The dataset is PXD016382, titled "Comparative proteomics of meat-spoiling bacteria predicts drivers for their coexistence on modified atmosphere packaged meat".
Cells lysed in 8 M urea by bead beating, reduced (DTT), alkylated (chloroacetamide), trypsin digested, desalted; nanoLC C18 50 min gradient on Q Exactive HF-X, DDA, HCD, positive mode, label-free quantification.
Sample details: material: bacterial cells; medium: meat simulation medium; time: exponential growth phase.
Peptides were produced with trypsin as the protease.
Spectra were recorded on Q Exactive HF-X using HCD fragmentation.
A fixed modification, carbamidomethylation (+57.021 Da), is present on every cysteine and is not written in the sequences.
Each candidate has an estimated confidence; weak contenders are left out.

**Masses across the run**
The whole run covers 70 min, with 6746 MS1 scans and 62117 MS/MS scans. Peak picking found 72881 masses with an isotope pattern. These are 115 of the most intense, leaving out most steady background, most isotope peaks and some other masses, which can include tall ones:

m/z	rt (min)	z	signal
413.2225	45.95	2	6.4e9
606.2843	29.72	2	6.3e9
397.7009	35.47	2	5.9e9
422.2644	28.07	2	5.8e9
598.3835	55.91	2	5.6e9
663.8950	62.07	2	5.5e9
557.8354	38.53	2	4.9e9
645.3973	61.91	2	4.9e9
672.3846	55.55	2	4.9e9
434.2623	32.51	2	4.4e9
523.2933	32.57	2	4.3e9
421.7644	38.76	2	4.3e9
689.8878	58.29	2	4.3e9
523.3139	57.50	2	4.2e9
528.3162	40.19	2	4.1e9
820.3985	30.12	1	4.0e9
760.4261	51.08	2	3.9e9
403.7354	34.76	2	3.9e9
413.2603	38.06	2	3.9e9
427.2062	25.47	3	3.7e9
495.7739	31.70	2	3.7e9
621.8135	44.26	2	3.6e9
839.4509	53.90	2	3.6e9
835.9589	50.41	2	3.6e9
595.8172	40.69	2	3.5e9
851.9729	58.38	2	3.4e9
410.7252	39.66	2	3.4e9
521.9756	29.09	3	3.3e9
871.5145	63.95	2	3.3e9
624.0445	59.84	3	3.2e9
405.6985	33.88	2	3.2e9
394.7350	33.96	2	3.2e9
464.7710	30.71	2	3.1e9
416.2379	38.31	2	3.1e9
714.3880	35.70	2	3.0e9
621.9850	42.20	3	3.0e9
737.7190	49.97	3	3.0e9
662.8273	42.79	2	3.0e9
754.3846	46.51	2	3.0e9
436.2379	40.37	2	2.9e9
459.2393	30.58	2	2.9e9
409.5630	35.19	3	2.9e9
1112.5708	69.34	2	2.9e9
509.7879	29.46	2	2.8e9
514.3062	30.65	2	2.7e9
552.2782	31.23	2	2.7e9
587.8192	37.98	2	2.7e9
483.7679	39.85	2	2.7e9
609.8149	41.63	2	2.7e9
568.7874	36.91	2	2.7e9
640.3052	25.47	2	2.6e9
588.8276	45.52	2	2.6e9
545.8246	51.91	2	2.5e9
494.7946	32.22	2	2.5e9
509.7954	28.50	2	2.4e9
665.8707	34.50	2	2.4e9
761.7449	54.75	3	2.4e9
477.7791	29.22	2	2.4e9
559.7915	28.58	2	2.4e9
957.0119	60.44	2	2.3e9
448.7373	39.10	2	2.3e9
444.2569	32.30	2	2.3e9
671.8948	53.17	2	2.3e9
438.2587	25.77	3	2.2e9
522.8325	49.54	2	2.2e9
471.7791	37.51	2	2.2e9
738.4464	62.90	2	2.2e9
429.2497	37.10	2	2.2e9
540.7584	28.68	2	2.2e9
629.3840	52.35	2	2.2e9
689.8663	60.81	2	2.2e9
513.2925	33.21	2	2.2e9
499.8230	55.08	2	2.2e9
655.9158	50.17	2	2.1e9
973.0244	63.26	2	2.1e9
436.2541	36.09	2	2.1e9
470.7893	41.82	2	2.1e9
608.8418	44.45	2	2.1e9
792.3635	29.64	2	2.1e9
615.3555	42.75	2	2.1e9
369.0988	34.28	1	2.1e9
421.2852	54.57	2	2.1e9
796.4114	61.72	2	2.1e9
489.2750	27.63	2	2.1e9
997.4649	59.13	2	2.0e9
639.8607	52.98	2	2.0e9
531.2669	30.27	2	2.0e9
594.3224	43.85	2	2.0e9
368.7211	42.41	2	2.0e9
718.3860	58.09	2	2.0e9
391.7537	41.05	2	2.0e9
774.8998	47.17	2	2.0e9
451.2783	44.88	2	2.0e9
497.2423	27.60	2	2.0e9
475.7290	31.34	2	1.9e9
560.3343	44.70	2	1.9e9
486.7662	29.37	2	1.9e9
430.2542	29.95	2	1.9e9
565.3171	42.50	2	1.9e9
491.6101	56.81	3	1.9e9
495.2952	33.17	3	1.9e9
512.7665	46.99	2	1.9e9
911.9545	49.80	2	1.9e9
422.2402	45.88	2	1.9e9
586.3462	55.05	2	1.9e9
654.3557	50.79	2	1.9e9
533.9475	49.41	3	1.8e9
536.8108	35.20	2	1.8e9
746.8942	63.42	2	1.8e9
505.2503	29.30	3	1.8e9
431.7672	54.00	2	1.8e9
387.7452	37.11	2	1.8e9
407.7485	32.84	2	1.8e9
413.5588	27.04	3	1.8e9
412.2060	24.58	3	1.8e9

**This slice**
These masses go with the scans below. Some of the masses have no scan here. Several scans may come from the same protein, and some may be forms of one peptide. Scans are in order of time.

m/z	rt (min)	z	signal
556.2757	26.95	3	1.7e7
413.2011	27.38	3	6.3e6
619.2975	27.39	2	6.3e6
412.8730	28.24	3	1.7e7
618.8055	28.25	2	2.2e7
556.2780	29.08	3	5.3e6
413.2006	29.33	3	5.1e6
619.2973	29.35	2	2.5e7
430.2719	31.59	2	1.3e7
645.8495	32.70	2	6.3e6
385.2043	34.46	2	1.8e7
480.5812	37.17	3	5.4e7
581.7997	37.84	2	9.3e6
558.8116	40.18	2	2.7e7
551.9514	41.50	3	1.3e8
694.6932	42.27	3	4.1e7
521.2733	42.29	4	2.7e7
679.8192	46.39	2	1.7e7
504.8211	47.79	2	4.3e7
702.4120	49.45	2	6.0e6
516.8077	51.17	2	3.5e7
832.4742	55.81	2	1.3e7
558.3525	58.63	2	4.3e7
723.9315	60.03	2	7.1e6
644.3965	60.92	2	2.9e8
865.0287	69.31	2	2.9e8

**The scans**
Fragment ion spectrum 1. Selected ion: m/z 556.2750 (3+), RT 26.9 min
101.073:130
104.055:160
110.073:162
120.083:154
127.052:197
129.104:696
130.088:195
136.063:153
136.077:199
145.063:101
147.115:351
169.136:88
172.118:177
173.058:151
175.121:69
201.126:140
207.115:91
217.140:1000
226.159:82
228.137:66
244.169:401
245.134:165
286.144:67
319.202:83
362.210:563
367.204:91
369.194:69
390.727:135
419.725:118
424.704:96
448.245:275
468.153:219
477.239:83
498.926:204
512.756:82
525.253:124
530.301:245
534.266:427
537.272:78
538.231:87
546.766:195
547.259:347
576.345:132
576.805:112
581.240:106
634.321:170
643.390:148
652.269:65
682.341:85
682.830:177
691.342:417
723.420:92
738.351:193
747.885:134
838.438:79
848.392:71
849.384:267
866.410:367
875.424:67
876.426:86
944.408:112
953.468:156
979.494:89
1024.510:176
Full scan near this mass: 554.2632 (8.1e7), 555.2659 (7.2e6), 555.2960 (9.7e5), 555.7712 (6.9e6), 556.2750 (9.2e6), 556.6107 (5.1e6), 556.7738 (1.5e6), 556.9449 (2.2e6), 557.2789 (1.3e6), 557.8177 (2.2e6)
Fragment matches: 147.115 [y1]; 319.202 [y3]; 448.245 [y4]; 576.345 [y5]; 723.420 [y6]; 362.210 [y6(2+)]; 838.438 [y7]; 419.725 [y7(2+)]; 953.468 [y8]; 477.239 [y8(2+)]; 1024.510 [y9]; 512.756 [y9(2+)]; 576.805 [y10(2+)]; 634.321 [y11(2+)]; 691.342 [y12(2+)]; 747.885 [y13(2+)]; 498.926 [y13(3+)]; 537.272 [y14(3+)]; 173.058 [b2]; 286.144 [b3]; 944.408 [b9]; 129.104 [y1-H2O]; 130.088 [y1-NH3]; 201.126 [y2-NH3]; 682.341 [y12-H2O(2+)]; 682.830 [y12-NH3(2+)]; 145.063 [a2]; 120.083 [immonium F]
Likeliest peptide: GDINDKAN(deam)DFKETAK [99%]
Protein: General stress protein (CKN69_12840, A0A5F0MDC3)

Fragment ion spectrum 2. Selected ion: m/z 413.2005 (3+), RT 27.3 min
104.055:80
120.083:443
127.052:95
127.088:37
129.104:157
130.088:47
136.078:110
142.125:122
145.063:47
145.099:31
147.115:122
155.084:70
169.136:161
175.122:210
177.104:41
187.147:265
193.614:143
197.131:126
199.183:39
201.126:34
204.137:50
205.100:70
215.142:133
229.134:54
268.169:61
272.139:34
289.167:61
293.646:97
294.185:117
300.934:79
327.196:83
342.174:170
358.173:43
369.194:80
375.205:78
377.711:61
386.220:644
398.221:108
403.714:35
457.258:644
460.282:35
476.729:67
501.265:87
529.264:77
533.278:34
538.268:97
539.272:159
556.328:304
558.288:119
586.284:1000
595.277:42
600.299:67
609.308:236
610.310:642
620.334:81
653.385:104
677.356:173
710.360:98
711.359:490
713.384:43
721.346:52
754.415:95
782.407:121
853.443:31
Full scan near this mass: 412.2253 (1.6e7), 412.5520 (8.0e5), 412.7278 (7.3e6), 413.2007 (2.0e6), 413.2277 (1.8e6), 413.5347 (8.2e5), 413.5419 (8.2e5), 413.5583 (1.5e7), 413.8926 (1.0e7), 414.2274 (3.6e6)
Fragment matches: 147.115 [y1]; 294.185 [y2]; 595.277 [y5]; 476.729 [y8(2+)]; 130.088 [y1-NH3]; 145.063 [a2]; 120.083 [immonium F]
Likeliest peptide: GDINDKAN(deam)DFK [40%]
Protein: General stress protein (CKN69_12840, A0A5F0MDC3), if the peptide is right

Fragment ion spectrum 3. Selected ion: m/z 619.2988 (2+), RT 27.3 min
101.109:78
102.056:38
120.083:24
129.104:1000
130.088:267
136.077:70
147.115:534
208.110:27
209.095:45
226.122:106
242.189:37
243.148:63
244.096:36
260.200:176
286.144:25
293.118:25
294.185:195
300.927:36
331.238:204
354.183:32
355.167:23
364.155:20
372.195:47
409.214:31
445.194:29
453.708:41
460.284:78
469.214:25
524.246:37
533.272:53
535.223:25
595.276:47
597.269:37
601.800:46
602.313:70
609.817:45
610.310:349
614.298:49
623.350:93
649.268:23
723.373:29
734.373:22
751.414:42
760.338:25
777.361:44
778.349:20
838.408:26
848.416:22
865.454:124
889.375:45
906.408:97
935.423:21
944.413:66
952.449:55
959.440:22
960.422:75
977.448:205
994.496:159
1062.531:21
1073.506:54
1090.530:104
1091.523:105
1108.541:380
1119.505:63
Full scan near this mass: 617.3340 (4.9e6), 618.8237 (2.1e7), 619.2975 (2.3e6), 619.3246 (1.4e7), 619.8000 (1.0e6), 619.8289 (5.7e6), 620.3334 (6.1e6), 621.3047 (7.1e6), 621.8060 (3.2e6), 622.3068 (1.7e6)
Compared with scan 1, this peptide measures about 429.22 Da lighter. The peaks in common include scan 1's b3, b9 and y1. Moved by the same mass, divided by the ion's charge: that scan's y7 to 409.214 (y3 here), y8 to 524.246 (y4 here), y9 to 595.276 (y5 here), y13(2+) to 533.272 (y9(2+) here).
Fragment matches: 147.115 [y1]; 294.185 [y2]; 409.214 [y3]; 524.246 [y4]; 595.276 [y5]; 723.373 [y6]; 838.408 [y7]; 952.449 [y8]; 533.272 [y9(2+)]; 286.144 [b3]; 944.413 [b9]; 129.104 [y1-H2O]; 130.088 [y1-NH3]; 935.423 [y8-NH3]; 101.109 [immonium K]; 120.083 [immonium F]
Likeliest peptide: GDINDKAN(deam)DFK [98%]
Protein: General stress protein (CKN69_12840, A0A5F0MDC3)

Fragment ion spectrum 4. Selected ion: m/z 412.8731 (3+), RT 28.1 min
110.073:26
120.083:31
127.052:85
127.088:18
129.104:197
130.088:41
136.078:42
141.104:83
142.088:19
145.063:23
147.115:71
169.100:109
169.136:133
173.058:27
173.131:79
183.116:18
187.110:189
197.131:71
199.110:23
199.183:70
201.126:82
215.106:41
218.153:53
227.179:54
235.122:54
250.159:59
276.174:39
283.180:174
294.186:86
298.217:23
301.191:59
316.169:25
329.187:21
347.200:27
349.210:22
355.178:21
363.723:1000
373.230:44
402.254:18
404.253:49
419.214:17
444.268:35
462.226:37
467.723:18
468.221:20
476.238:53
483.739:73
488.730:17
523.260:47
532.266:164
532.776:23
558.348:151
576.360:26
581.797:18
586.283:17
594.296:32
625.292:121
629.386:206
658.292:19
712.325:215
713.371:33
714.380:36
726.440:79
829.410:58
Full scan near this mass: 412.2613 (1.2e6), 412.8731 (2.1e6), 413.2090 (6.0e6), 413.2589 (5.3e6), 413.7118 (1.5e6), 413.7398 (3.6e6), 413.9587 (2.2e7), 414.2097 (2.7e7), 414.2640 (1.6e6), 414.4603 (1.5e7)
Relative to scan 3, the neutral mass is about 0.99 Da lighter. Shared peaks include that scan's y1 and y2. Shifted by that mass, divided by the ion's charge: scan 3's y4 to 523.260, y5 to 594.296, y9(2+) to 532.776.
Fragment matches: 147.115 [y1]; 294.186 [y2]; 523.260 [y4]; 594.296 [y5]; 419.214 [y7(2+)]; 476.238 [y8(2+)]; 532.776 [y9(2+)]; 173.058 [b2]; 129.104 [y1-H2O]; 130.088 [y1-NH3]; 276.174 [y2-H2O]; 467.723 [y8-NH3(2+)]; 145.063 [a2]; 120.083 [immonium F]; 468.221 [y8-NH3(2+)+i]
Likeliest peptide: GDINDKANDFK [90%]
Protein: General stress protein (CKN69_12840, A0A5F0MDC3)

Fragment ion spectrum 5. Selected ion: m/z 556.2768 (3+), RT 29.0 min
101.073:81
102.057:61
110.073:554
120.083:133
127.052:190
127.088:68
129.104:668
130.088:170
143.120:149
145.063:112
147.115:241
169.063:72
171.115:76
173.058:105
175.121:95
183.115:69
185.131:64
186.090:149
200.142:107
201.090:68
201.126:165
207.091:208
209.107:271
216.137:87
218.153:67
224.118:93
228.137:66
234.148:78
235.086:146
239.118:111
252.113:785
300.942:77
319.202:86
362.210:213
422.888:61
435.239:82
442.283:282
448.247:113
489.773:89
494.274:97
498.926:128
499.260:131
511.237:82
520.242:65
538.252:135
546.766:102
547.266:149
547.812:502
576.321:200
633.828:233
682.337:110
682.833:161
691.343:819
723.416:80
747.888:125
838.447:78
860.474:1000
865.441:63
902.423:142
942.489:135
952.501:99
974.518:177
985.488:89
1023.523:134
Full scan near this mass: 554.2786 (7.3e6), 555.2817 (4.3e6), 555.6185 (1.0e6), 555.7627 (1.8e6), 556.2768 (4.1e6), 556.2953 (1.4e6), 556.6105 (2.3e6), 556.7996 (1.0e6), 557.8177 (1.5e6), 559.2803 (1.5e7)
Same precursor as scan 1, but 2 min later. A modification may sit on another residue here, which would move the fragments between the two sites. Shared peaks include scan 1's y3, y4, y6, y6(2+), y7, y12(2+), y13(2+) and y13(3+).
Fragment matches: 147.115 [y1]; 218.153 [y2]; 319.202 [y3]; 448.247 [y4]; 723.416 [y6]; 362.210 [y6(2+)]; 838.447 [y7]; 1023.523 [y9]; 633.828 [y11(2+)]; 691.343 [y12(2+)]; 747.888 [y13(2+)]; 498.926 [y13(3+)]; 173.058 [b2]; 129.104 [y1-H2O]; 130.088 [y1-NH3]; 200.142 [y2-H2O]; 201.126 [y2-NH3]; 682.337 [y12-H2O(2+)]; 682.833 [y12-NH3(2+)]; 145.063 [a2]; 102.057 [immonium E]; 120.083 [immonium F]; 499.260 [y13(3+)+i]
Likeliest peptide: GDIN(deam)DKANDFKETAK [99%]
Protein: General stress protein (CKN69_12840, A0A5F0MDC3)

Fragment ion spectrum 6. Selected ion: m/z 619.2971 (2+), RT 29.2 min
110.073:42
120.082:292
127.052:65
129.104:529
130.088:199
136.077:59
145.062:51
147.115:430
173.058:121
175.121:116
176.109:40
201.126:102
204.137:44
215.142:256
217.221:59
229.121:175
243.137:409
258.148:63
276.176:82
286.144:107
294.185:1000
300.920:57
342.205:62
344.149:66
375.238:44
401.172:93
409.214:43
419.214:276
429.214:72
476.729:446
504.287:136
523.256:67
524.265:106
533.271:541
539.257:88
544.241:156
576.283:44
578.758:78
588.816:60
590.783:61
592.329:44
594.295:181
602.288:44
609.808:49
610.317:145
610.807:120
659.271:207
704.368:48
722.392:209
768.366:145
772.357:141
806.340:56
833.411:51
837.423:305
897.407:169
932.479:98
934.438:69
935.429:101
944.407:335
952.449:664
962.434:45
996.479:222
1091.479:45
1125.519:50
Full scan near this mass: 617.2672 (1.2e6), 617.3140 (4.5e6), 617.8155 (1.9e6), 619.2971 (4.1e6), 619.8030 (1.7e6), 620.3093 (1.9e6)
The same precursor as scan 3, but 2 min later. A modification may sit on another residue here, which would move the fragments between the two sites. Shared peaks include scan 3's b3, b9, y1, y2, y3, y8 and y9(2+).
Fragment matches: 147.115 [y1]; 294.185 [y2]; 409.214 [y3]; 523.256 [y4]; 594.295 [y5]; 722.392 [y6]; 837.423 [y7]; 419.214 [y7(2+)]; 952.449 [y8]; 476.729 [y8(2+)]; 533.271 [y9(2+)]; 590.783 [y10(2+)]; 173.058 [b2]; 286.144 [b3]; 401.172 [b4]; 944.407 [b9]; 1091.479 [b10]; 129.104 [y1-H2O]; 130.088 [y1-NH3]; 276.176 [y2-H2O]; 576.283 [y5-H2O]; 934.438 [y8-H2O]; 935.429 [y8-NH3]; 524.265 [y9-H2O(2+)]; 145.062 [a2]; 258.148 [a3]; 201.126 [internal-DI-CO]; 229.121 [internal-DI]; 344.149 [internal-DIN(deam)]; 429.214 [internal-DKAN]; 120.082 [immonium F]
Likeliest peptide: GDIN(deam)DKANDFK [99%]
Protein: General stress protein (CKN69_12840, A0A5F0MDC3)

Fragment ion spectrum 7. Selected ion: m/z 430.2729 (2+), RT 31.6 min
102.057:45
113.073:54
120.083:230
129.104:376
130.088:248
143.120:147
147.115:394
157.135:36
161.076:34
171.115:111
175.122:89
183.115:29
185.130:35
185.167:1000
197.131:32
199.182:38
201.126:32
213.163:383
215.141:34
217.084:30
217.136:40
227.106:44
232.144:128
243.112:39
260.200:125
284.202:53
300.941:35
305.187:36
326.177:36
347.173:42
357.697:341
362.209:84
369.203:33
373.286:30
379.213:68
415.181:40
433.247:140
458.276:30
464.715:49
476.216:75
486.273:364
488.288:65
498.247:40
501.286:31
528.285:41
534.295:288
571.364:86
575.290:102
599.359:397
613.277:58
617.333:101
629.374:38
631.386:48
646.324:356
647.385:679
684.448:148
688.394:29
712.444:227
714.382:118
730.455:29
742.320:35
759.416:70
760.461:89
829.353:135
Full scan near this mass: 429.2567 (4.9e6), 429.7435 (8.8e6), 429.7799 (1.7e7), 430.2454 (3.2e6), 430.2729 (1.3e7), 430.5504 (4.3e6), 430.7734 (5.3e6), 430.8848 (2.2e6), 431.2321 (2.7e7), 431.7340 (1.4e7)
Fragment matches: 147.115 [y1]; 305.187 [y3]; 362.209 [y4]; 433.247 [y5]; 534.295 [y6]; 647.385 [y7]; 760.461 [y8]; 213.163 [b2]; 129.104 [y1-H2O]; 130.088 [y1-NH3]; 629.374 [y7-H2O]; 185.167 [a2]
Likeliest peptide: VIITAGGTK [99%]
Protein: Coenzyme A biosynthesis bifunctional protein CoaBC (coaBC, A0A2R8A0N9)

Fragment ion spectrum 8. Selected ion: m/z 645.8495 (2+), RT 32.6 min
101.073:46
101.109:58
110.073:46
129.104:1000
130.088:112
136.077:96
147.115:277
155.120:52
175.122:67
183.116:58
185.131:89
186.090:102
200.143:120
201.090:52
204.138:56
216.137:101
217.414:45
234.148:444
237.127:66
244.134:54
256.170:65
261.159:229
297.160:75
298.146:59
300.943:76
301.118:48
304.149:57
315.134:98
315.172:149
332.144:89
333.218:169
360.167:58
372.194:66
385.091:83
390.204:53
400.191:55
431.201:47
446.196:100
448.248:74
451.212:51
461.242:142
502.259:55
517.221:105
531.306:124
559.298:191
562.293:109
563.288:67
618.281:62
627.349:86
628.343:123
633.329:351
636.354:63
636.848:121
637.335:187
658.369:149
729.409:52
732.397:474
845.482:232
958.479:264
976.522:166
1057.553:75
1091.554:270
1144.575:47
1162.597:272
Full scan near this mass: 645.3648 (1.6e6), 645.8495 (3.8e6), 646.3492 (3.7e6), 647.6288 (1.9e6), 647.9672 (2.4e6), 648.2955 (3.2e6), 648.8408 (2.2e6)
Fragment matches: 147.115 [y1]; 234.148 [y2]; 333.218 [y3]; 448.248 [y4]; 562.293 [y5]; 633.329 [y6]; 732.397 [y7]; 845.482 [y8]; 976.522 [y9]; 1091.554 [y10]; 1162.597 [y11]; 200.143 [b2]; 315.172 [b3]; 559.298 [b5]; 658.369 [b6]; 729.409 [b7]; 958.479 [b9]; 1057.553 [b10]; 1144.575 [b11]; 129.104 [y1-H2O]; 130.088 [y1-NH3]; 216.137 [y2-H2O]; 183.116 [b2-NH3]; 297.160 [b3-H2O]; 298.146 [b3-NH3]; 101.109 [a1]; 531.306 [a5]; 636.848 [parent-H2O(2+)]; 637.335 [parent-NH3(2+)]; 186.090 [internal-AN]; 301.118 [internal-AND]; 400.191 [internal-VAND]; 431.201 [internal-ADMI]
Likeliest peptide: KADMIVANDVSK [99%]
Protein: Coenzyme A biosynthesis bifunctional protein CoaBC (coaBC, A0A2R8A0N9)

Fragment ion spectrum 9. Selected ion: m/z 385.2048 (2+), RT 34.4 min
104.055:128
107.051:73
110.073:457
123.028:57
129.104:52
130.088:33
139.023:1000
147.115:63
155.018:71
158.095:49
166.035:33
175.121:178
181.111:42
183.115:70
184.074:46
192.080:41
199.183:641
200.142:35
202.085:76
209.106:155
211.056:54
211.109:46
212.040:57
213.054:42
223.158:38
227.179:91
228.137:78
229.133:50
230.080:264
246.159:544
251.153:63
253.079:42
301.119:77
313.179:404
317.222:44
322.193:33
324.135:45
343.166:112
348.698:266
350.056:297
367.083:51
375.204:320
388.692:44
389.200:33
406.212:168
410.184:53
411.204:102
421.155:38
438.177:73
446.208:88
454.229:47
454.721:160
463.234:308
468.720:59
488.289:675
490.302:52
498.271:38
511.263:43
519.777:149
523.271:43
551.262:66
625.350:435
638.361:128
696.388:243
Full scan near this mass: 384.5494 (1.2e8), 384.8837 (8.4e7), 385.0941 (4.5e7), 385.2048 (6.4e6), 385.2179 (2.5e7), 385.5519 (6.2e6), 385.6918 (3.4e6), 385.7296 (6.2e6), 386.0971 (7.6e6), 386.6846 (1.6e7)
Fragment matches: 147.115 [y1]; 638.361 [y6]; 130.088 [y1-NH3]; 421.155 [b4-H2O]; 324.135 [a3]; 104.055 [immonium M]
Likeliest peptide: MGYSLAK [85%]
Protein: Coenzyme A biosynthesis bifunctional protein CoaBC (coaBC, A0A2R8A0N9)

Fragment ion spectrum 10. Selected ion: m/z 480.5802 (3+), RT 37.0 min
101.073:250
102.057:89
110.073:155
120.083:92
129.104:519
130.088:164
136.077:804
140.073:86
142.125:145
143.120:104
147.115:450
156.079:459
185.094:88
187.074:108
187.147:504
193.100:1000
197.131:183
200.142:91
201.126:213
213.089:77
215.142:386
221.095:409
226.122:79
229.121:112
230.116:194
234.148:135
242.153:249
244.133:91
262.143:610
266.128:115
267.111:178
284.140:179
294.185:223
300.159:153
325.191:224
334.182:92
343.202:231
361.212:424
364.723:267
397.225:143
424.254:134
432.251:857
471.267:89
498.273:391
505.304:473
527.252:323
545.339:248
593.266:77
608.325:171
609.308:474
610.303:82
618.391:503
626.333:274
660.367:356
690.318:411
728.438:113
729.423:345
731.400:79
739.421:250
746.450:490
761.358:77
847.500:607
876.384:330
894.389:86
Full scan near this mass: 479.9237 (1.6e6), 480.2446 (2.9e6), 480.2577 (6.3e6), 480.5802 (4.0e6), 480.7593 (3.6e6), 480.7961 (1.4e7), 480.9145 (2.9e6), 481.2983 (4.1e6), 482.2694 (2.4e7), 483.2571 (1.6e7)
Fragment matches: 147.115 [y1]; 262.143 [y2]; 361.212 [y3]; 432.251 [y4]; 545.339 [y5]; 660.367 [y6]; 731.400 [y7]; 894.389 [b8]; 129.104 [y1-H2O]; 130.088 [y1-NH3]; 244.133 [y2-H2O]; 343.202 [y3-H2O]; 213.089 [b2-H2O]; 527.252 [b5-H2O]; 690.318 [b6-H2O]; 761.358 [b7-H2O]; 876.384 [b8-H2O]; 102.057 [a1]; 300.159 [internal-ADI]; 136.077 [immonium Y]
Likeliest peptide: ETAKDYADIAVDK as its M+1 isotope [99%]
Protein: General stress protein (CKN69_12840, A0A5F0MDC3)

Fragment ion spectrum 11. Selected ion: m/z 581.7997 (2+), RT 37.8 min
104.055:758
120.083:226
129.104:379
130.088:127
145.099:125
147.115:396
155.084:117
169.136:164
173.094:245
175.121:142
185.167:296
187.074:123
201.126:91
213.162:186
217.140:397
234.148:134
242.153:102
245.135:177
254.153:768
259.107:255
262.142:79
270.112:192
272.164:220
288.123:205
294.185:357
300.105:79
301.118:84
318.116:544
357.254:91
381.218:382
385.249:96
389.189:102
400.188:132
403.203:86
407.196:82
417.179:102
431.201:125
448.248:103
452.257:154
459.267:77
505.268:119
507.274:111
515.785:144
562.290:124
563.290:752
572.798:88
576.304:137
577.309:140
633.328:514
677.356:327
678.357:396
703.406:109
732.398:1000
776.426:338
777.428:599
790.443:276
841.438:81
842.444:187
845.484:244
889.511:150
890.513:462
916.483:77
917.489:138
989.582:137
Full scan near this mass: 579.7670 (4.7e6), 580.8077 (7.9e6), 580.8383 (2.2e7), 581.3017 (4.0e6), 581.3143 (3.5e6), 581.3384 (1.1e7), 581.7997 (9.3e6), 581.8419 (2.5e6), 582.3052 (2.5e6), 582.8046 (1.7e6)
Relative to scan 8, the neutral mass is about 128.10 Da lighter. Shared peaks include that scan's y1, y2, y4, y5, y6, y7 and y8. Moved by the same mass: scan 8's b3 to 187.074 (b2 here), b5 to 431.201 (b4 here).
Fragment matches: 147.115 [y1]; 234.148 [y2]; 448.248 [y4]; 562.290 [y5]; 633.328 [y6]; 732.398 [y7]; 845.484 [y8]; 187.074 [b2]; 318.116 [b3]; 431.201 [b4]; 129.104 [y1-H2O]; 130.088 [y1-NH3]; 300.105 [b3-H2O]; 403.203 [a4]; 572.798 [parent-H2O(2+)]; 301.118 [internal-AND]; 400.188 [internal-VAND]; 104.055 [immonium M]
Likeliest peptide: ADMIVANDVSK [99%]
Protein: Coenzyme A biosynthesis bifunctional protein CoaBC (coaBC, A0A2R8A0N9)
Probably mixed in: ATVIVTAGSVDK/2 at m/z 580.84, with 173.094 [b2]; 262.142 [y2]; 272.164 [b3]; 385.249 [b4]; 505.268 [y5]; 576.304 [y6]; 677.356 [y7]; 776.426 [y8]; 889.511 [y9]

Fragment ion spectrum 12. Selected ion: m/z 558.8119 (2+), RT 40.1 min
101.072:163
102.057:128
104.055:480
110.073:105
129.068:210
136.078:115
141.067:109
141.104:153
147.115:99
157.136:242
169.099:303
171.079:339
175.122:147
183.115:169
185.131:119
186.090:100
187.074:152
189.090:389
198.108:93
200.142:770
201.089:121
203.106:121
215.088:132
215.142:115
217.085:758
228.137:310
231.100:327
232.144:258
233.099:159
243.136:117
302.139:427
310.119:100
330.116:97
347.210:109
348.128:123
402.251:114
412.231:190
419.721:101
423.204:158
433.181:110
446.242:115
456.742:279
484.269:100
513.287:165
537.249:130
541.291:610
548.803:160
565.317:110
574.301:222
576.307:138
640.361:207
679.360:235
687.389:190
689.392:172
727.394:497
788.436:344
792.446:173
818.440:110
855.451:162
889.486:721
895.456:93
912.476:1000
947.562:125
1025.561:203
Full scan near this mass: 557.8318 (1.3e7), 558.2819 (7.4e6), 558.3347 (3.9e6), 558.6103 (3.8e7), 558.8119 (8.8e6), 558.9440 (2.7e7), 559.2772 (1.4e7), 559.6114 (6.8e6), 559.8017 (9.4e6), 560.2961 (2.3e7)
Fragment matches: 175.122 [y1]; 232.144 [y2]; 446.242 [y4]; 574.301 [y5]; 687.389 [y6]; 788.436 [y7]; 889.486 [y8]; 228.137 [b2]; 200.142 [a2]; 101.072 [immonium Q]
Likeliest peptide: NLTTLQVDGR [99%]
Protein: Coenzyme A biosynthesis bifunctional protein CoaBC (coaBC, A0A2R8A0N9)
Probably mixed in: HGDINQSELNYLNR/3 at m/z 558.28, with 310.119 [b3]; 402.251 [y3]; 423.204 [b4]; 537.249 [b5]; 565.317 [y4]; 679.360 [y5]; 792.446 [y6]

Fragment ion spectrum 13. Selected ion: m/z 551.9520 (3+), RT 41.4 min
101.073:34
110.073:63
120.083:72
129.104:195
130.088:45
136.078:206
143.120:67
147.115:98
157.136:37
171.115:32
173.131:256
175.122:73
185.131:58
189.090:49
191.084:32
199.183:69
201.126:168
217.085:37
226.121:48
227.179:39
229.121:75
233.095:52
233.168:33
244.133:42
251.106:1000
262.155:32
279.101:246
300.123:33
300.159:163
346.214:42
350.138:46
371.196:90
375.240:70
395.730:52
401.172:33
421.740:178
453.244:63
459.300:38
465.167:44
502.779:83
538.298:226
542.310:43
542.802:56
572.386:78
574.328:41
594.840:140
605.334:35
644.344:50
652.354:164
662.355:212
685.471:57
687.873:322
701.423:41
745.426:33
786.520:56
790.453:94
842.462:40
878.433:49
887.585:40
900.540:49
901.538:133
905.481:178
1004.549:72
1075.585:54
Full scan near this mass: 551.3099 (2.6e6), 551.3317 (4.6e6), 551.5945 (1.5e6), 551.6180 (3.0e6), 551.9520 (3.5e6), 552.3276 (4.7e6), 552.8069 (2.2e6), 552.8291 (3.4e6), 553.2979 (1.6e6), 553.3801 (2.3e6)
Fragment matches: 175.122 [y1]; 262.155 [y2]; 375.240 [y3]; 605.334 [y5]; 662.355 [y6]; 790.453 [y7]; 395.730 [y7(2+)]; 905.481 [y8]; 453.244 [y8(2+)]; 1004.549 [y9]; 502.779 [y9(2+)]; 1075.585 [y10]; 538.298 [y10(2+)]; 594.840 [y11(2+)]; 652.354 [y12(2+)]; 687.873 [y13(2+)]; 279.101 [b2]; 350.138 [b3]; 465.167 [b4]; 244.133 [y4-NH3(2+)]; 644.344 [y6-H2O]; 251.106 [a2]; 143.120 [internal-AV-CO]; 157.136 [internal-IA-CO]; 171.115 [internal-AV]; 173.131 [internal-IS-CO]; 185.131 [internal-IA]; 201.126 [internal-IS]; 229.121 [internal-DI]; 300.159 [internal-ADI]; 371.196 [internal-ADIA]; 136.078 [immonium Y]
Likeliest peptide: DYADIAVDKGTEISR as its M+1 isotope [99%]
Protein: General stress protein (CKN69_12840, A0A5F0MDC3)

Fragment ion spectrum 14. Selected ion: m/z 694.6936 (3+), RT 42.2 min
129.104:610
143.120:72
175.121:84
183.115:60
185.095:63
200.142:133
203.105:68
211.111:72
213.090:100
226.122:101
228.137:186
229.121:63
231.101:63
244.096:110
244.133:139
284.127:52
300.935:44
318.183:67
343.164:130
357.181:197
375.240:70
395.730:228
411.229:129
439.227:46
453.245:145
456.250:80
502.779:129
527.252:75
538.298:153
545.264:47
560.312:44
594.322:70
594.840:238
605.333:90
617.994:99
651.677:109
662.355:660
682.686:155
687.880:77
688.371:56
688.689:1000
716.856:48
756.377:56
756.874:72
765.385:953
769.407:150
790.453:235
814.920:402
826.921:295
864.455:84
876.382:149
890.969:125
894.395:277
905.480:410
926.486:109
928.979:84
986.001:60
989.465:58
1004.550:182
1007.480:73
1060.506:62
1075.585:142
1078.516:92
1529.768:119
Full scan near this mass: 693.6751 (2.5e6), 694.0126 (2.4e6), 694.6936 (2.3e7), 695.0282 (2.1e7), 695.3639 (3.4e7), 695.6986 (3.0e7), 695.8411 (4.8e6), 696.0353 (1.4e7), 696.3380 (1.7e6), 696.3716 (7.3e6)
Fragment matches: 175.121 [y1]; 375.240 [y3]; 605.333 [y5]; 662.355 [y6]; 790.453 [y7]; 395.730 [y7(2+)]; 905.480 [y8]; 453.245 [y8(2+)]; 1004.550 [y9]; 502.779 [y9(2+)]; 1075.585 [y10]; 538.298 [y10(2+)]; 594.840 [y11(2+)]; 687.880 [y13(2+)]; 769.407 [y14(2+)]; 826.921 [y15(2+)]; 890.969 [y16(2+)]; 926.486 [y17(2+)]; 617.994 [y17(3+)]; 651.677 [y18(3+)]; 231.101 [b2]; 545.264 [b5]; 894.395 [b8]; 1007.480 [b9]; 1078.516 [b10]; 244.133 [y4-NH3(2+)]; 213.090 [b2-H2O]; 284.127 [b3-H2O]; 527.252 [b5-H2O]; 876.382 [b8-H2O]; 989.465 [b9-H2O]; 1060.506 [b10-H2O]; 203.105 [a2]; 688.689 [parent-H2O(3+)]; 200.142 [internal-AK]; 229.121 [internal-DI]
Likeliest peptide: ETAKDYADIAVDKGTEISR [99%]
Protein: General stress protein (CKN69_12840, A0A5F0MDC3)
Probably mixed in: INEVVPSDEADKNILENGK/3 at m/z 695.37, with 228.137 [b2]; 318.183 [y3]; 357.181 [b3]; 456.250 [b4]; 560.312 [y5]; 1529.768 [y14]

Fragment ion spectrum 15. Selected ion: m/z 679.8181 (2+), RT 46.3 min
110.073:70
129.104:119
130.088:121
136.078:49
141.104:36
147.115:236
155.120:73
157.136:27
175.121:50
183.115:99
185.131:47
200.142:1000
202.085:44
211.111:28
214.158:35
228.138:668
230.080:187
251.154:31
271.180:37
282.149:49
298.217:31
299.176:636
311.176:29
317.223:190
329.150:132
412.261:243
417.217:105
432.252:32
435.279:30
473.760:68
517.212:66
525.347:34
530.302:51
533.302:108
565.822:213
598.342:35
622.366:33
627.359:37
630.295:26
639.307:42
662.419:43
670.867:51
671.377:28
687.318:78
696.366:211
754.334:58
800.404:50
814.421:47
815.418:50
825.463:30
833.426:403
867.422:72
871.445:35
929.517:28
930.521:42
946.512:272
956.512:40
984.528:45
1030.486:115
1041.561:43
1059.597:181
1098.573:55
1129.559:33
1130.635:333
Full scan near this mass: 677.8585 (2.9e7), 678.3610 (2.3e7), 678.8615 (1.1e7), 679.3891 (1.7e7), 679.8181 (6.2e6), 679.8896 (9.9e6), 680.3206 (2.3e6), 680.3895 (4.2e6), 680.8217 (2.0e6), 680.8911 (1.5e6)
Fragment matches: 147.115 [y1]; 639.307 [y5]; 754.334 [y6]; 867.422 [y7]; 1030.486 [y8]; 1129.559 [y9]; 230.080 [b2]; 329.150 [b3]; 129.104 [y1-H2O]; 130.088 [y1-NH3]; 202.085 [a2]; 136.078 [immonium Y]
Likeliest peptide: NDVYLDTFDEK [90%]
Protein: Coenzyme A biosynthesis bifunctional protein CoaBC (coaBC, A0A2R8A0N9)

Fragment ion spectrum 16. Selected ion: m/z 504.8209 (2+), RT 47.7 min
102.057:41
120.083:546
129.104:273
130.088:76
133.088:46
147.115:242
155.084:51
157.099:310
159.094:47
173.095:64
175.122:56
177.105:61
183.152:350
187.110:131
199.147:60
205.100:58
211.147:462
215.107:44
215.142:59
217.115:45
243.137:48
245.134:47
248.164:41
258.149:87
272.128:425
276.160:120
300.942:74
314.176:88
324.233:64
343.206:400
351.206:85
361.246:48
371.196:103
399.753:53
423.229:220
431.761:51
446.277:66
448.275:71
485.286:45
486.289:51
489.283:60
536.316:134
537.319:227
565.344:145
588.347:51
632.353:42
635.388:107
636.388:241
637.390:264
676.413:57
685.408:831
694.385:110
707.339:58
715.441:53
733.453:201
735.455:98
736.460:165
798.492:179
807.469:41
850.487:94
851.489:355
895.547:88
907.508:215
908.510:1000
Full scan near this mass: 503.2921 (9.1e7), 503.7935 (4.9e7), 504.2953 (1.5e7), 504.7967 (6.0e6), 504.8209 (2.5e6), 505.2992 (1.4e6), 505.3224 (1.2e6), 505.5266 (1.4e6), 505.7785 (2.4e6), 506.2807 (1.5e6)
Fragment matches: 175.122 [y1]; 489.283 [y4]; 588.347 [y5]; 685.408 [y6]; 343.206 [y6(2+)]; 798.492 [y7]; 399.753 [y7(2+)]; 895.547 [y8]; 448.275 [y8(2+)]; 211.147 [b2]; 324.233 [b3]; 733.453 [b7]; 183.152 [a2]
Likeliest peptide: LPLPVNVTR [99%]
Protein: Coenzyme A biosynthesis bifunctional protein CoaBC (coaBC, A0A2R8A0N9)
Probably mixed in: VGDVVLFEK/2 at m/z 503.29, with 147.115 [y1]; 157.099 [b2]; 272.128 [b3]; 276.160 [y2]; 371.196 [b4]; 423.229 [y3]; 536.316 [y4]; 635.388 [y5]

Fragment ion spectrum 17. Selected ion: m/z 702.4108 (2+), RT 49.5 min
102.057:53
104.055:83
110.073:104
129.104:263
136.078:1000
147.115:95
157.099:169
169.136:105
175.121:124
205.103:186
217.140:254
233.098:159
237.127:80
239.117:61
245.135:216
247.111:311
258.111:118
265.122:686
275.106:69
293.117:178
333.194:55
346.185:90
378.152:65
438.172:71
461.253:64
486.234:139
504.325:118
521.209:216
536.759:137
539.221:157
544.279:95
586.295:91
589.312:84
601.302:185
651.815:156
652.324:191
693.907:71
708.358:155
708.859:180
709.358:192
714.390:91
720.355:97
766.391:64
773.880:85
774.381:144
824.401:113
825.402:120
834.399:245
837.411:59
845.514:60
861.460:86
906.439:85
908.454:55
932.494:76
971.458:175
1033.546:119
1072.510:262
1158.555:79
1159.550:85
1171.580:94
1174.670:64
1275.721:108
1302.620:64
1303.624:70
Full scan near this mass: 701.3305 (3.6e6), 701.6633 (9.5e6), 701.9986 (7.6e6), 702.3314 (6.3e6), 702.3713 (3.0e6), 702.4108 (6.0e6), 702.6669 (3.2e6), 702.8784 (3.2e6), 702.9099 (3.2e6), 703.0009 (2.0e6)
Fragment matches: 147.115 [y1]; 845.514 [y7]; 1174.670 [y10]; 1275.721 [y11]; 714.390 [y6-H2O]
Likeliest peptide: KTESLLTLELEK [90%]
Protein: Coenzyme A biosynthesis bifunctional protein CoaBC (coaBC, A0A2R8A0N9)

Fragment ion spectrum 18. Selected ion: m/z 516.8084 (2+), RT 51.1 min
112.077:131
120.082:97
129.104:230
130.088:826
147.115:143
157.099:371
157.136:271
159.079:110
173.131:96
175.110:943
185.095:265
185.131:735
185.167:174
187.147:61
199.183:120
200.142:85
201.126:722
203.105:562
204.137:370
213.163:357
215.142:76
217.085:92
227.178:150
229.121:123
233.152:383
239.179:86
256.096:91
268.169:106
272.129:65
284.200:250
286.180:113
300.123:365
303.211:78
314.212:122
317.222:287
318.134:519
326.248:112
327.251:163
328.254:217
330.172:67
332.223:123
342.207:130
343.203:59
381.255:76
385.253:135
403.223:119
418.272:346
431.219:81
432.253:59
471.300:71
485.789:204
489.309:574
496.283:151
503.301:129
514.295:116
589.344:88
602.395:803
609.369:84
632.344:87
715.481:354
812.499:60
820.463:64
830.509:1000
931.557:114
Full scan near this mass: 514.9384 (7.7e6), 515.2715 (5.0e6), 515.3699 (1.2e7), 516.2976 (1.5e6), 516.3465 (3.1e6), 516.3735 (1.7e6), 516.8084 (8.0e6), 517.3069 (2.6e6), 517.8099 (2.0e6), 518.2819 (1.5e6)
Fragment matches: 147.115 [y1]; 204.137 [y2]; 317.222 [y3]; 418.272 [y4]; 489.309 [y5]; 602.395 [y6]; 715.481 [y7]; 830.509 [y8]; 931.557 [y9]; 203.105 [b2]; 318.134 [b3]; 431.219 [b4]; 129.104 [y1-H2O]; 130.088 [y1-NH3]; 471.300 [y5-H2O]; 812.499 [y8-H2O]; 185.095 [b2-H2O]; 300.123 [b3-H2O]; 175.110 [a2]; 403.223 [a4]; 157.136 [internal-LA-CO]; 185.131 [internal-LA]; 187.147 [internal-TL-CO]; 199.183 [internal-IL-CO]; 201.126 [internal-DI-CO]; 215.142 [internal-TL]; 217.085 [internal-TD]; 227.178 [internal-IL]; 229.121 [internal-DI]; 268.169 [internal-LAT-H2O]; 286.180 [internal-LAT]; 330.172 [internal-TDI]; 342.207 [internal-DIL]; 343.203 [internal-ATLG]
Likeliest peptide: TTDILATLGK [99%]
Protein: Coenzyme A biosynthesis bifunctional protein CoaBC (coaBC, A0A2R8A0N9)

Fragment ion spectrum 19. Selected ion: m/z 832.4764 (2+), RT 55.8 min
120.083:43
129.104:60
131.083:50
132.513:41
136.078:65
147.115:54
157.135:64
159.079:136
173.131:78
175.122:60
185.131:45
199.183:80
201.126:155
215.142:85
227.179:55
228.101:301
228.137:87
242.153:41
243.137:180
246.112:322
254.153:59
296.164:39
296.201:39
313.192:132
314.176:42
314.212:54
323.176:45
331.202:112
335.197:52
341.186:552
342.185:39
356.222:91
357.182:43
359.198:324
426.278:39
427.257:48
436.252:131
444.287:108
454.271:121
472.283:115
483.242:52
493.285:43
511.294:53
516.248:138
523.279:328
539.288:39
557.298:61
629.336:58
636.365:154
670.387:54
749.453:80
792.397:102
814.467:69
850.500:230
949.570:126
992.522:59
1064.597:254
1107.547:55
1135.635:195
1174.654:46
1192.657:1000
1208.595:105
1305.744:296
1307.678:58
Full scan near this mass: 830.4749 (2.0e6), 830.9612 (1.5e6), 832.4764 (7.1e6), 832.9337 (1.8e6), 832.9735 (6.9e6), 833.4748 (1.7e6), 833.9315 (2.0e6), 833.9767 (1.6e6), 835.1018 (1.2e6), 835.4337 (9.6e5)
Fragment matches: 147.115 [y1]; 335.197 [y3]; 523.279 [y5]; 636.365 [y6]; 749.453 [y7]; 850.500 [y8]; 949.570 [y9]; 1064.597 [y10]; 1135.635 [y11]; 1192.657 [y12]; 1305.744 [y13]; 159.079 [b2]; 246.112 [b3]; 359.198 [b4]; 472.283 [b5]; 129.104 [y1-H2O]; 1174.654 [y12-H2O]; 228.101 [b3-H2O]; 341.186 [b4-H2O]; 454.271 [b5-H2O]; 511.294 [b6-H2O]; 131.083 [a2]; 331.202 [a4]; 444.287 [a5]; 173.131 [internal-SL-CO]; 199.183 [internal-LL-CO]; 201.126 [internal-SL]; 215.142 [internal-TL]; 227.179 [internal-LL]; 242.153 [internal-LGA]; 296.201 [internal-SLL-H2O]; 314.212 [internal-SLL]; 357.182 [internal-LGAD]
Likeliest peptide: SASLLGADVTLISTTSK [90%]
Protein: Coenzyme A biosynthesis bifunctional protein CoaBC (coaBC, A0A2R8A0N9)

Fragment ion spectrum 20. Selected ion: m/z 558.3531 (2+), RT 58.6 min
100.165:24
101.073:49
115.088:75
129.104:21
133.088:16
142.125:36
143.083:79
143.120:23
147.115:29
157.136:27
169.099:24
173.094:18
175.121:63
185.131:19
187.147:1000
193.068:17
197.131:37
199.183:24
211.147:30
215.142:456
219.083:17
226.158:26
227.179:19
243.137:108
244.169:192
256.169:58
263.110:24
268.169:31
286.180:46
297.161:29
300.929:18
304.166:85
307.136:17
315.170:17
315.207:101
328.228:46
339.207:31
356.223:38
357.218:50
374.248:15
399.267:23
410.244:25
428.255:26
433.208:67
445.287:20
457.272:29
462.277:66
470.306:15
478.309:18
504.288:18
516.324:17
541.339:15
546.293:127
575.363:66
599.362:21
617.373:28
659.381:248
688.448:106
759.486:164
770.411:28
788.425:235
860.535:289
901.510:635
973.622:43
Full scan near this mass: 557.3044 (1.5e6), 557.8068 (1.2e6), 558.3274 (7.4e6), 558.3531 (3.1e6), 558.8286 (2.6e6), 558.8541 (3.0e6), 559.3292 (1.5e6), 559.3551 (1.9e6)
Fragment matches: 147.115 [y1]; 244.169 [y2]; 315.207 [y3]; 462.277 [y4]; 575.363 [y5]; 688.448 [y6]; 759.486 [y7]; 860.535 [y8]; 973.622 [y9]; 143.083 [b2]; 256.169 [b3]; 357.218 [b4]; 428.255 [b5]; 541.339 [b6]; 129.104 [y1-H2O]; 226.158 [y2-H2O]; 478.309 [y9-H2O(2+)]; 339.207 [b4-H2O]; 410.244 [b5-H2O]; 115.088 [a2]; 268.169 [internal-AIT-H2O]; 286.180 [internal-AIT]; 374.248 [internal-LLF]; 399.267 [internal-ITAL]; 445.287 [internal-ALLF]
Likeliest peptide: AAITALLFAPK [99%]
Protein: General stress protein (CKN69_12840, A0A5F0MDC3)

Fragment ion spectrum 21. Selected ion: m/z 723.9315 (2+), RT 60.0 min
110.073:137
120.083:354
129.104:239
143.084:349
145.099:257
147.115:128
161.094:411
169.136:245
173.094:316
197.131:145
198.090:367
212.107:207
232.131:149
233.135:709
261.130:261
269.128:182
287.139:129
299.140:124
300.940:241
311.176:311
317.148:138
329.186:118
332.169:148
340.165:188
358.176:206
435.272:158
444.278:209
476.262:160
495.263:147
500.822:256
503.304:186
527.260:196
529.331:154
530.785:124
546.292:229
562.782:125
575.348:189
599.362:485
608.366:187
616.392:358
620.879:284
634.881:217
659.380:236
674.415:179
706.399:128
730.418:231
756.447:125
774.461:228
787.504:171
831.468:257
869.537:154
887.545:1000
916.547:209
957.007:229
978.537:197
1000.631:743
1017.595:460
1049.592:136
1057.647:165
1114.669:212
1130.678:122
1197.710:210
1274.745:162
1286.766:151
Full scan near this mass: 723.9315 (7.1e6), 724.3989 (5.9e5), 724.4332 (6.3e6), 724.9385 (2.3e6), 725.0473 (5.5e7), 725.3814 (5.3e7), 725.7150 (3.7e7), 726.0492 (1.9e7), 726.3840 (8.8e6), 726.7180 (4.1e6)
Fragment matches: 161.094 [y2]; 232.131 [y3]; 831.468 [y10]; 503.304 [b5]; 616.392 [b6]; 774.461 [b8]; 887.545 [b9]; 444.278 [b9(2+)]; 1000.631 [b10]; 500.822 [b10(2+)]; 1057.647 [b11]; 529.331 [b11(2+)]; 1114.669 [b12]; 608.366 [b13(2+)]; 1286.766 [b14]; 143.084 [y2-H2O]; 599.362 [b6-NH3]; 756.447 [b8-H2O]; 869.537 [b9-H2O]; 435.272 [b9-H2O(2+)]; 1197.710 [b13-H2O]; 634.881 [b14-H2O(2+)]; 145.099 [internal-TA-CO]; 173.094 [internal-TA]; 287.139 [internal-GGTA]; 329.186 [internal-IGGT]; 120.083 [immonium F]
Likeliest peptide: KGGFLLGTIIGGTAAA [98%]
Protein: General stress protein (CKN69_12840, A0A5F0MDC3)

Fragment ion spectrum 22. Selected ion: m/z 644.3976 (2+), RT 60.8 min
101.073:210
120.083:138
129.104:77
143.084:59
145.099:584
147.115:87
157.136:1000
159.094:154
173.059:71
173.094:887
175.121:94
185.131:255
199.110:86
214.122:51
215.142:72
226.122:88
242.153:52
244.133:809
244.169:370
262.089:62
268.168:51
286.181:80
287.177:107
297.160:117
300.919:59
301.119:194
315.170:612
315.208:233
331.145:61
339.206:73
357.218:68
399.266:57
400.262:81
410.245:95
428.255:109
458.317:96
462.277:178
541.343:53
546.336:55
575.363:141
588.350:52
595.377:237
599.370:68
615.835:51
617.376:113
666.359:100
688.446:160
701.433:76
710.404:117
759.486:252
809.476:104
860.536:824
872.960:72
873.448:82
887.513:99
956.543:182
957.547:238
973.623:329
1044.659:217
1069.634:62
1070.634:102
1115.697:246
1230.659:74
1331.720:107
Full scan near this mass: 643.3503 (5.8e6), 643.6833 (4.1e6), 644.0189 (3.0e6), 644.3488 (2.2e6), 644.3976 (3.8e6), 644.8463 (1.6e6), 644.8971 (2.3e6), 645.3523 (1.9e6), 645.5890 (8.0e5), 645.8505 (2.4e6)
Relative to scan 20, this peptide measures about 172.09 Da heavier. Recurring here: scan 20's y2, y3, y4, y5, y6, y7, y8 and y9. Shifted by that mass: scan 20's b2 to 315.170 (b4 here), b3 to 428.255 (b5 here).
Fragment matches: 147.115 [y1]; 244.169 [y2]; 315.208 [y3]; 462.277 [y4]; 575.363 [y5]; 688.446 [y6]; 759.486 [y7]; 860.536 [y8]; 973.623 [y9]; 1044.659 [y10]; 1115.697 [y11]; 173.094 [b2]; 244.133 [b3]; 315.170 [b4]; 428.255 [b5]; 129.104 [y1-H2O]; 226.122 [b3-H2O]; 297.160 [b4-H2O]; 410.245 [b5-H2O]; 145.099 [a2]; 287.177 [a4]; 400.262 [a5]; 143.084 [internal-AA]; 157.136 [internal-AI-CO]; 185.131 [internal-AI]; 214.122 [internal-AAA]; 215.142 [internal-IT]; 268.168 [internal-AIT-H2O]; 286.181 [internal-AIT]; 357.218 [internal-AAIT]; 399.266 [internal-ITAL]; 120.083 [immonium F]
Likeliest peptide: TAAAITALLFAPK [99%]
Protein: General stress protein (CKN69_12840, A0A5F0MDC3)

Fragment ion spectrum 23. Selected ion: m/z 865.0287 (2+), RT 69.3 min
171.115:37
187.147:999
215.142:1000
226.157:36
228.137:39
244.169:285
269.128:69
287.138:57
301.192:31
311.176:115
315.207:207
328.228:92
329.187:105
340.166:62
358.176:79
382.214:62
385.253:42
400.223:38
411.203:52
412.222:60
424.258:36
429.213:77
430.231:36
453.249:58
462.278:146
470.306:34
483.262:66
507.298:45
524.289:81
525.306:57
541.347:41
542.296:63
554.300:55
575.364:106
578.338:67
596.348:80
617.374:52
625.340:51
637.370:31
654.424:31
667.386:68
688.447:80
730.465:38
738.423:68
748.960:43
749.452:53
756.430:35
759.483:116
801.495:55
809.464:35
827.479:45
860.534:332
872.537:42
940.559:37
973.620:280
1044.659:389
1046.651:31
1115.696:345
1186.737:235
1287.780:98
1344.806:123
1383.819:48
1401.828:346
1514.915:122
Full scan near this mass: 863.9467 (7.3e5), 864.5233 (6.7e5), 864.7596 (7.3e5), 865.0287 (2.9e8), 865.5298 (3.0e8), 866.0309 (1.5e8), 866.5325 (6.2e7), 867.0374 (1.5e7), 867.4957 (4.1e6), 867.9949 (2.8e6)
Relative to scan 22, this peptide measures about 441.26 Da heavier. The peaks in common include scan 22's y4, y5, y6, y7, y8, y9, y10 and y11. Moved by the same mass: that scan's b4 to 756.430 (b9 here).
Fragment matches: 244.169 [y2]; 315.207 [y3]; 462.278 [y4]; 575.364 [y5]; 688.447 [y6]; 759.483 [y7]; 860.534 [y8]; 973.620 [y9]; 1044.659 [y10]; 1115.696 [y11]; 1186.737 [y12]; 1287.780 [y13]; 1344.806 [y14]; 1401.828 [y15]; 1514.915 [y16]; 215.142 [b2]; 328.228 [b3]; 385.253 [b4]; 756.430 [b9]; 226.157 [y2-H2O]; 1383.819 [y15-H2O]; 748.960 [y16-H2O(2+)]; 749.452 [y16-NH3(2+)]; 424.258 [b5-H2O]; 525.306 [b6-H2O]; 596.348 [b7-H2O]; 667.386 [b8-H2O]; 738.423 [b9-H2O]; 187.147 [a2]; 171.115 [internal-IG]; 228.137 [internal-IGG]; 287.138 [internal-GGTA]; 329.187 [internal-IGGT]
Likeliest peptide: TIIGGTAAAITALLFAPK [99%]
Protein: General stress protein (CKN69_12840, A0A5F0MDC3)

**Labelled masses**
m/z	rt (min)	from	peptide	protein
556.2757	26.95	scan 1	GDINDKAN(deam)DFKETAK	General stress protein (A0A5F0MDC3)
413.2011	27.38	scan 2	GDINDKAN(deam)DFK (only a guess)	General stress protein (A0A5F0MDC3), if the peptide is right
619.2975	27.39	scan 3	GDINDKAN(deam)DFK	General stress protein (A0A5F0MDC3)
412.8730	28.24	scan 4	GDINDKANDFK	General stress protein (A0A5F0MDC3)
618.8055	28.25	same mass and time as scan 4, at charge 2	GDINDKANDFK	General stress protein (A0A5F0MDC3)
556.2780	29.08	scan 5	GDIN(deam)DKANDFKETAK	General stress protein (A0A5F0MDC3)
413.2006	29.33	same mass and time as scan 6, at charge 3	GDIN(deam)DKANDFK	General stress protein (A0A5F0MDC3)
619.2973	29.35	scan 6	GDIN(deam)DKANDFK	General stress protein (A0A5F0MDC3)
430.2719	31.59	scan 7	VIITAGGTK	coaBC
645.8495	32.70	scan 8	KADMIVANDVSK	coaBC
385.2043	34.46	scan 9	MGYSLAK	coaBC
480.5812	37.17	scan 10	ETAKDYADIAVDK as its M+1 isotope	General stress protein (A0A5F0MDC3)
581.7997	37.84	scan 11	ADMIVANDVSK	coaBC
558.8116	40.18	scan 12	NLTTLQVDGR	coaBC
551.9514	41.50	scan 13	DYADIAVDKGTEISR as its M+1 isotope	General stress protein (A0A5F0MDC3)
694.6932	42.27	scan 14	ETAKDYADIAVDKGTEISR	General stress protein (A0A5F0MDC3)
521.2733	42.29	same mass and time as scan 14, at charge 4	ETAKDYADIAVDKGTEISR	General stress protein (A0A5F0MDC3)
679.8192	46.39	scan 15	NDVYLDTFDEK	coaBC
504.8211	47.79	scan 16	LPLPVNVTR	coaBC
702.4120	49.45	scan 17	KTESLLTLELEK	coaBC
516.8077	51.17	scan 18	TTDILATLGK	coaBC
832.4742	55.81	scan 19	SASLLGADVTLISTTSK	coaBC
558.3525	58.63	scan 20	AAITALLFAPK	General stress protein (A0A5F0MDC3)
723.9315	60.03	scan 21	KGGFLLGTIIGGTAAA	General stress protein (A0A5F0MDC3)
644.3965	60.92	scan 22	TAAAITALLFAPK	General stress protein (A0A5F0MDC3)
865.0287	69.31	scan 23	TIIGGTAAAITALLFAPK	General stress protein (A0A5F0MDC3)

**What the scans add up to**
- Scans 1, 3, 4, 5, 6, 10, 13, 14, 20, 21, 22 and 23: 9 peptides of General stress protein (CKN69_12840, A0A5F0MDC3). These scans cover residues 4-28 and 35-64 of its 184 residues. Scan 2 may belong here too.
- Scans 7, 8, 9, 11, 12, 15, 16, 17, 18 and 19: 10 peptides of Coenzyme A biosynthesis bifunctional protein CoaBC (coaBC, A0A2R8A0N9). These scans cover residues 57-67, 136-145, 193-201, 218-250, 294-315 and 344-355 of its 401 residues.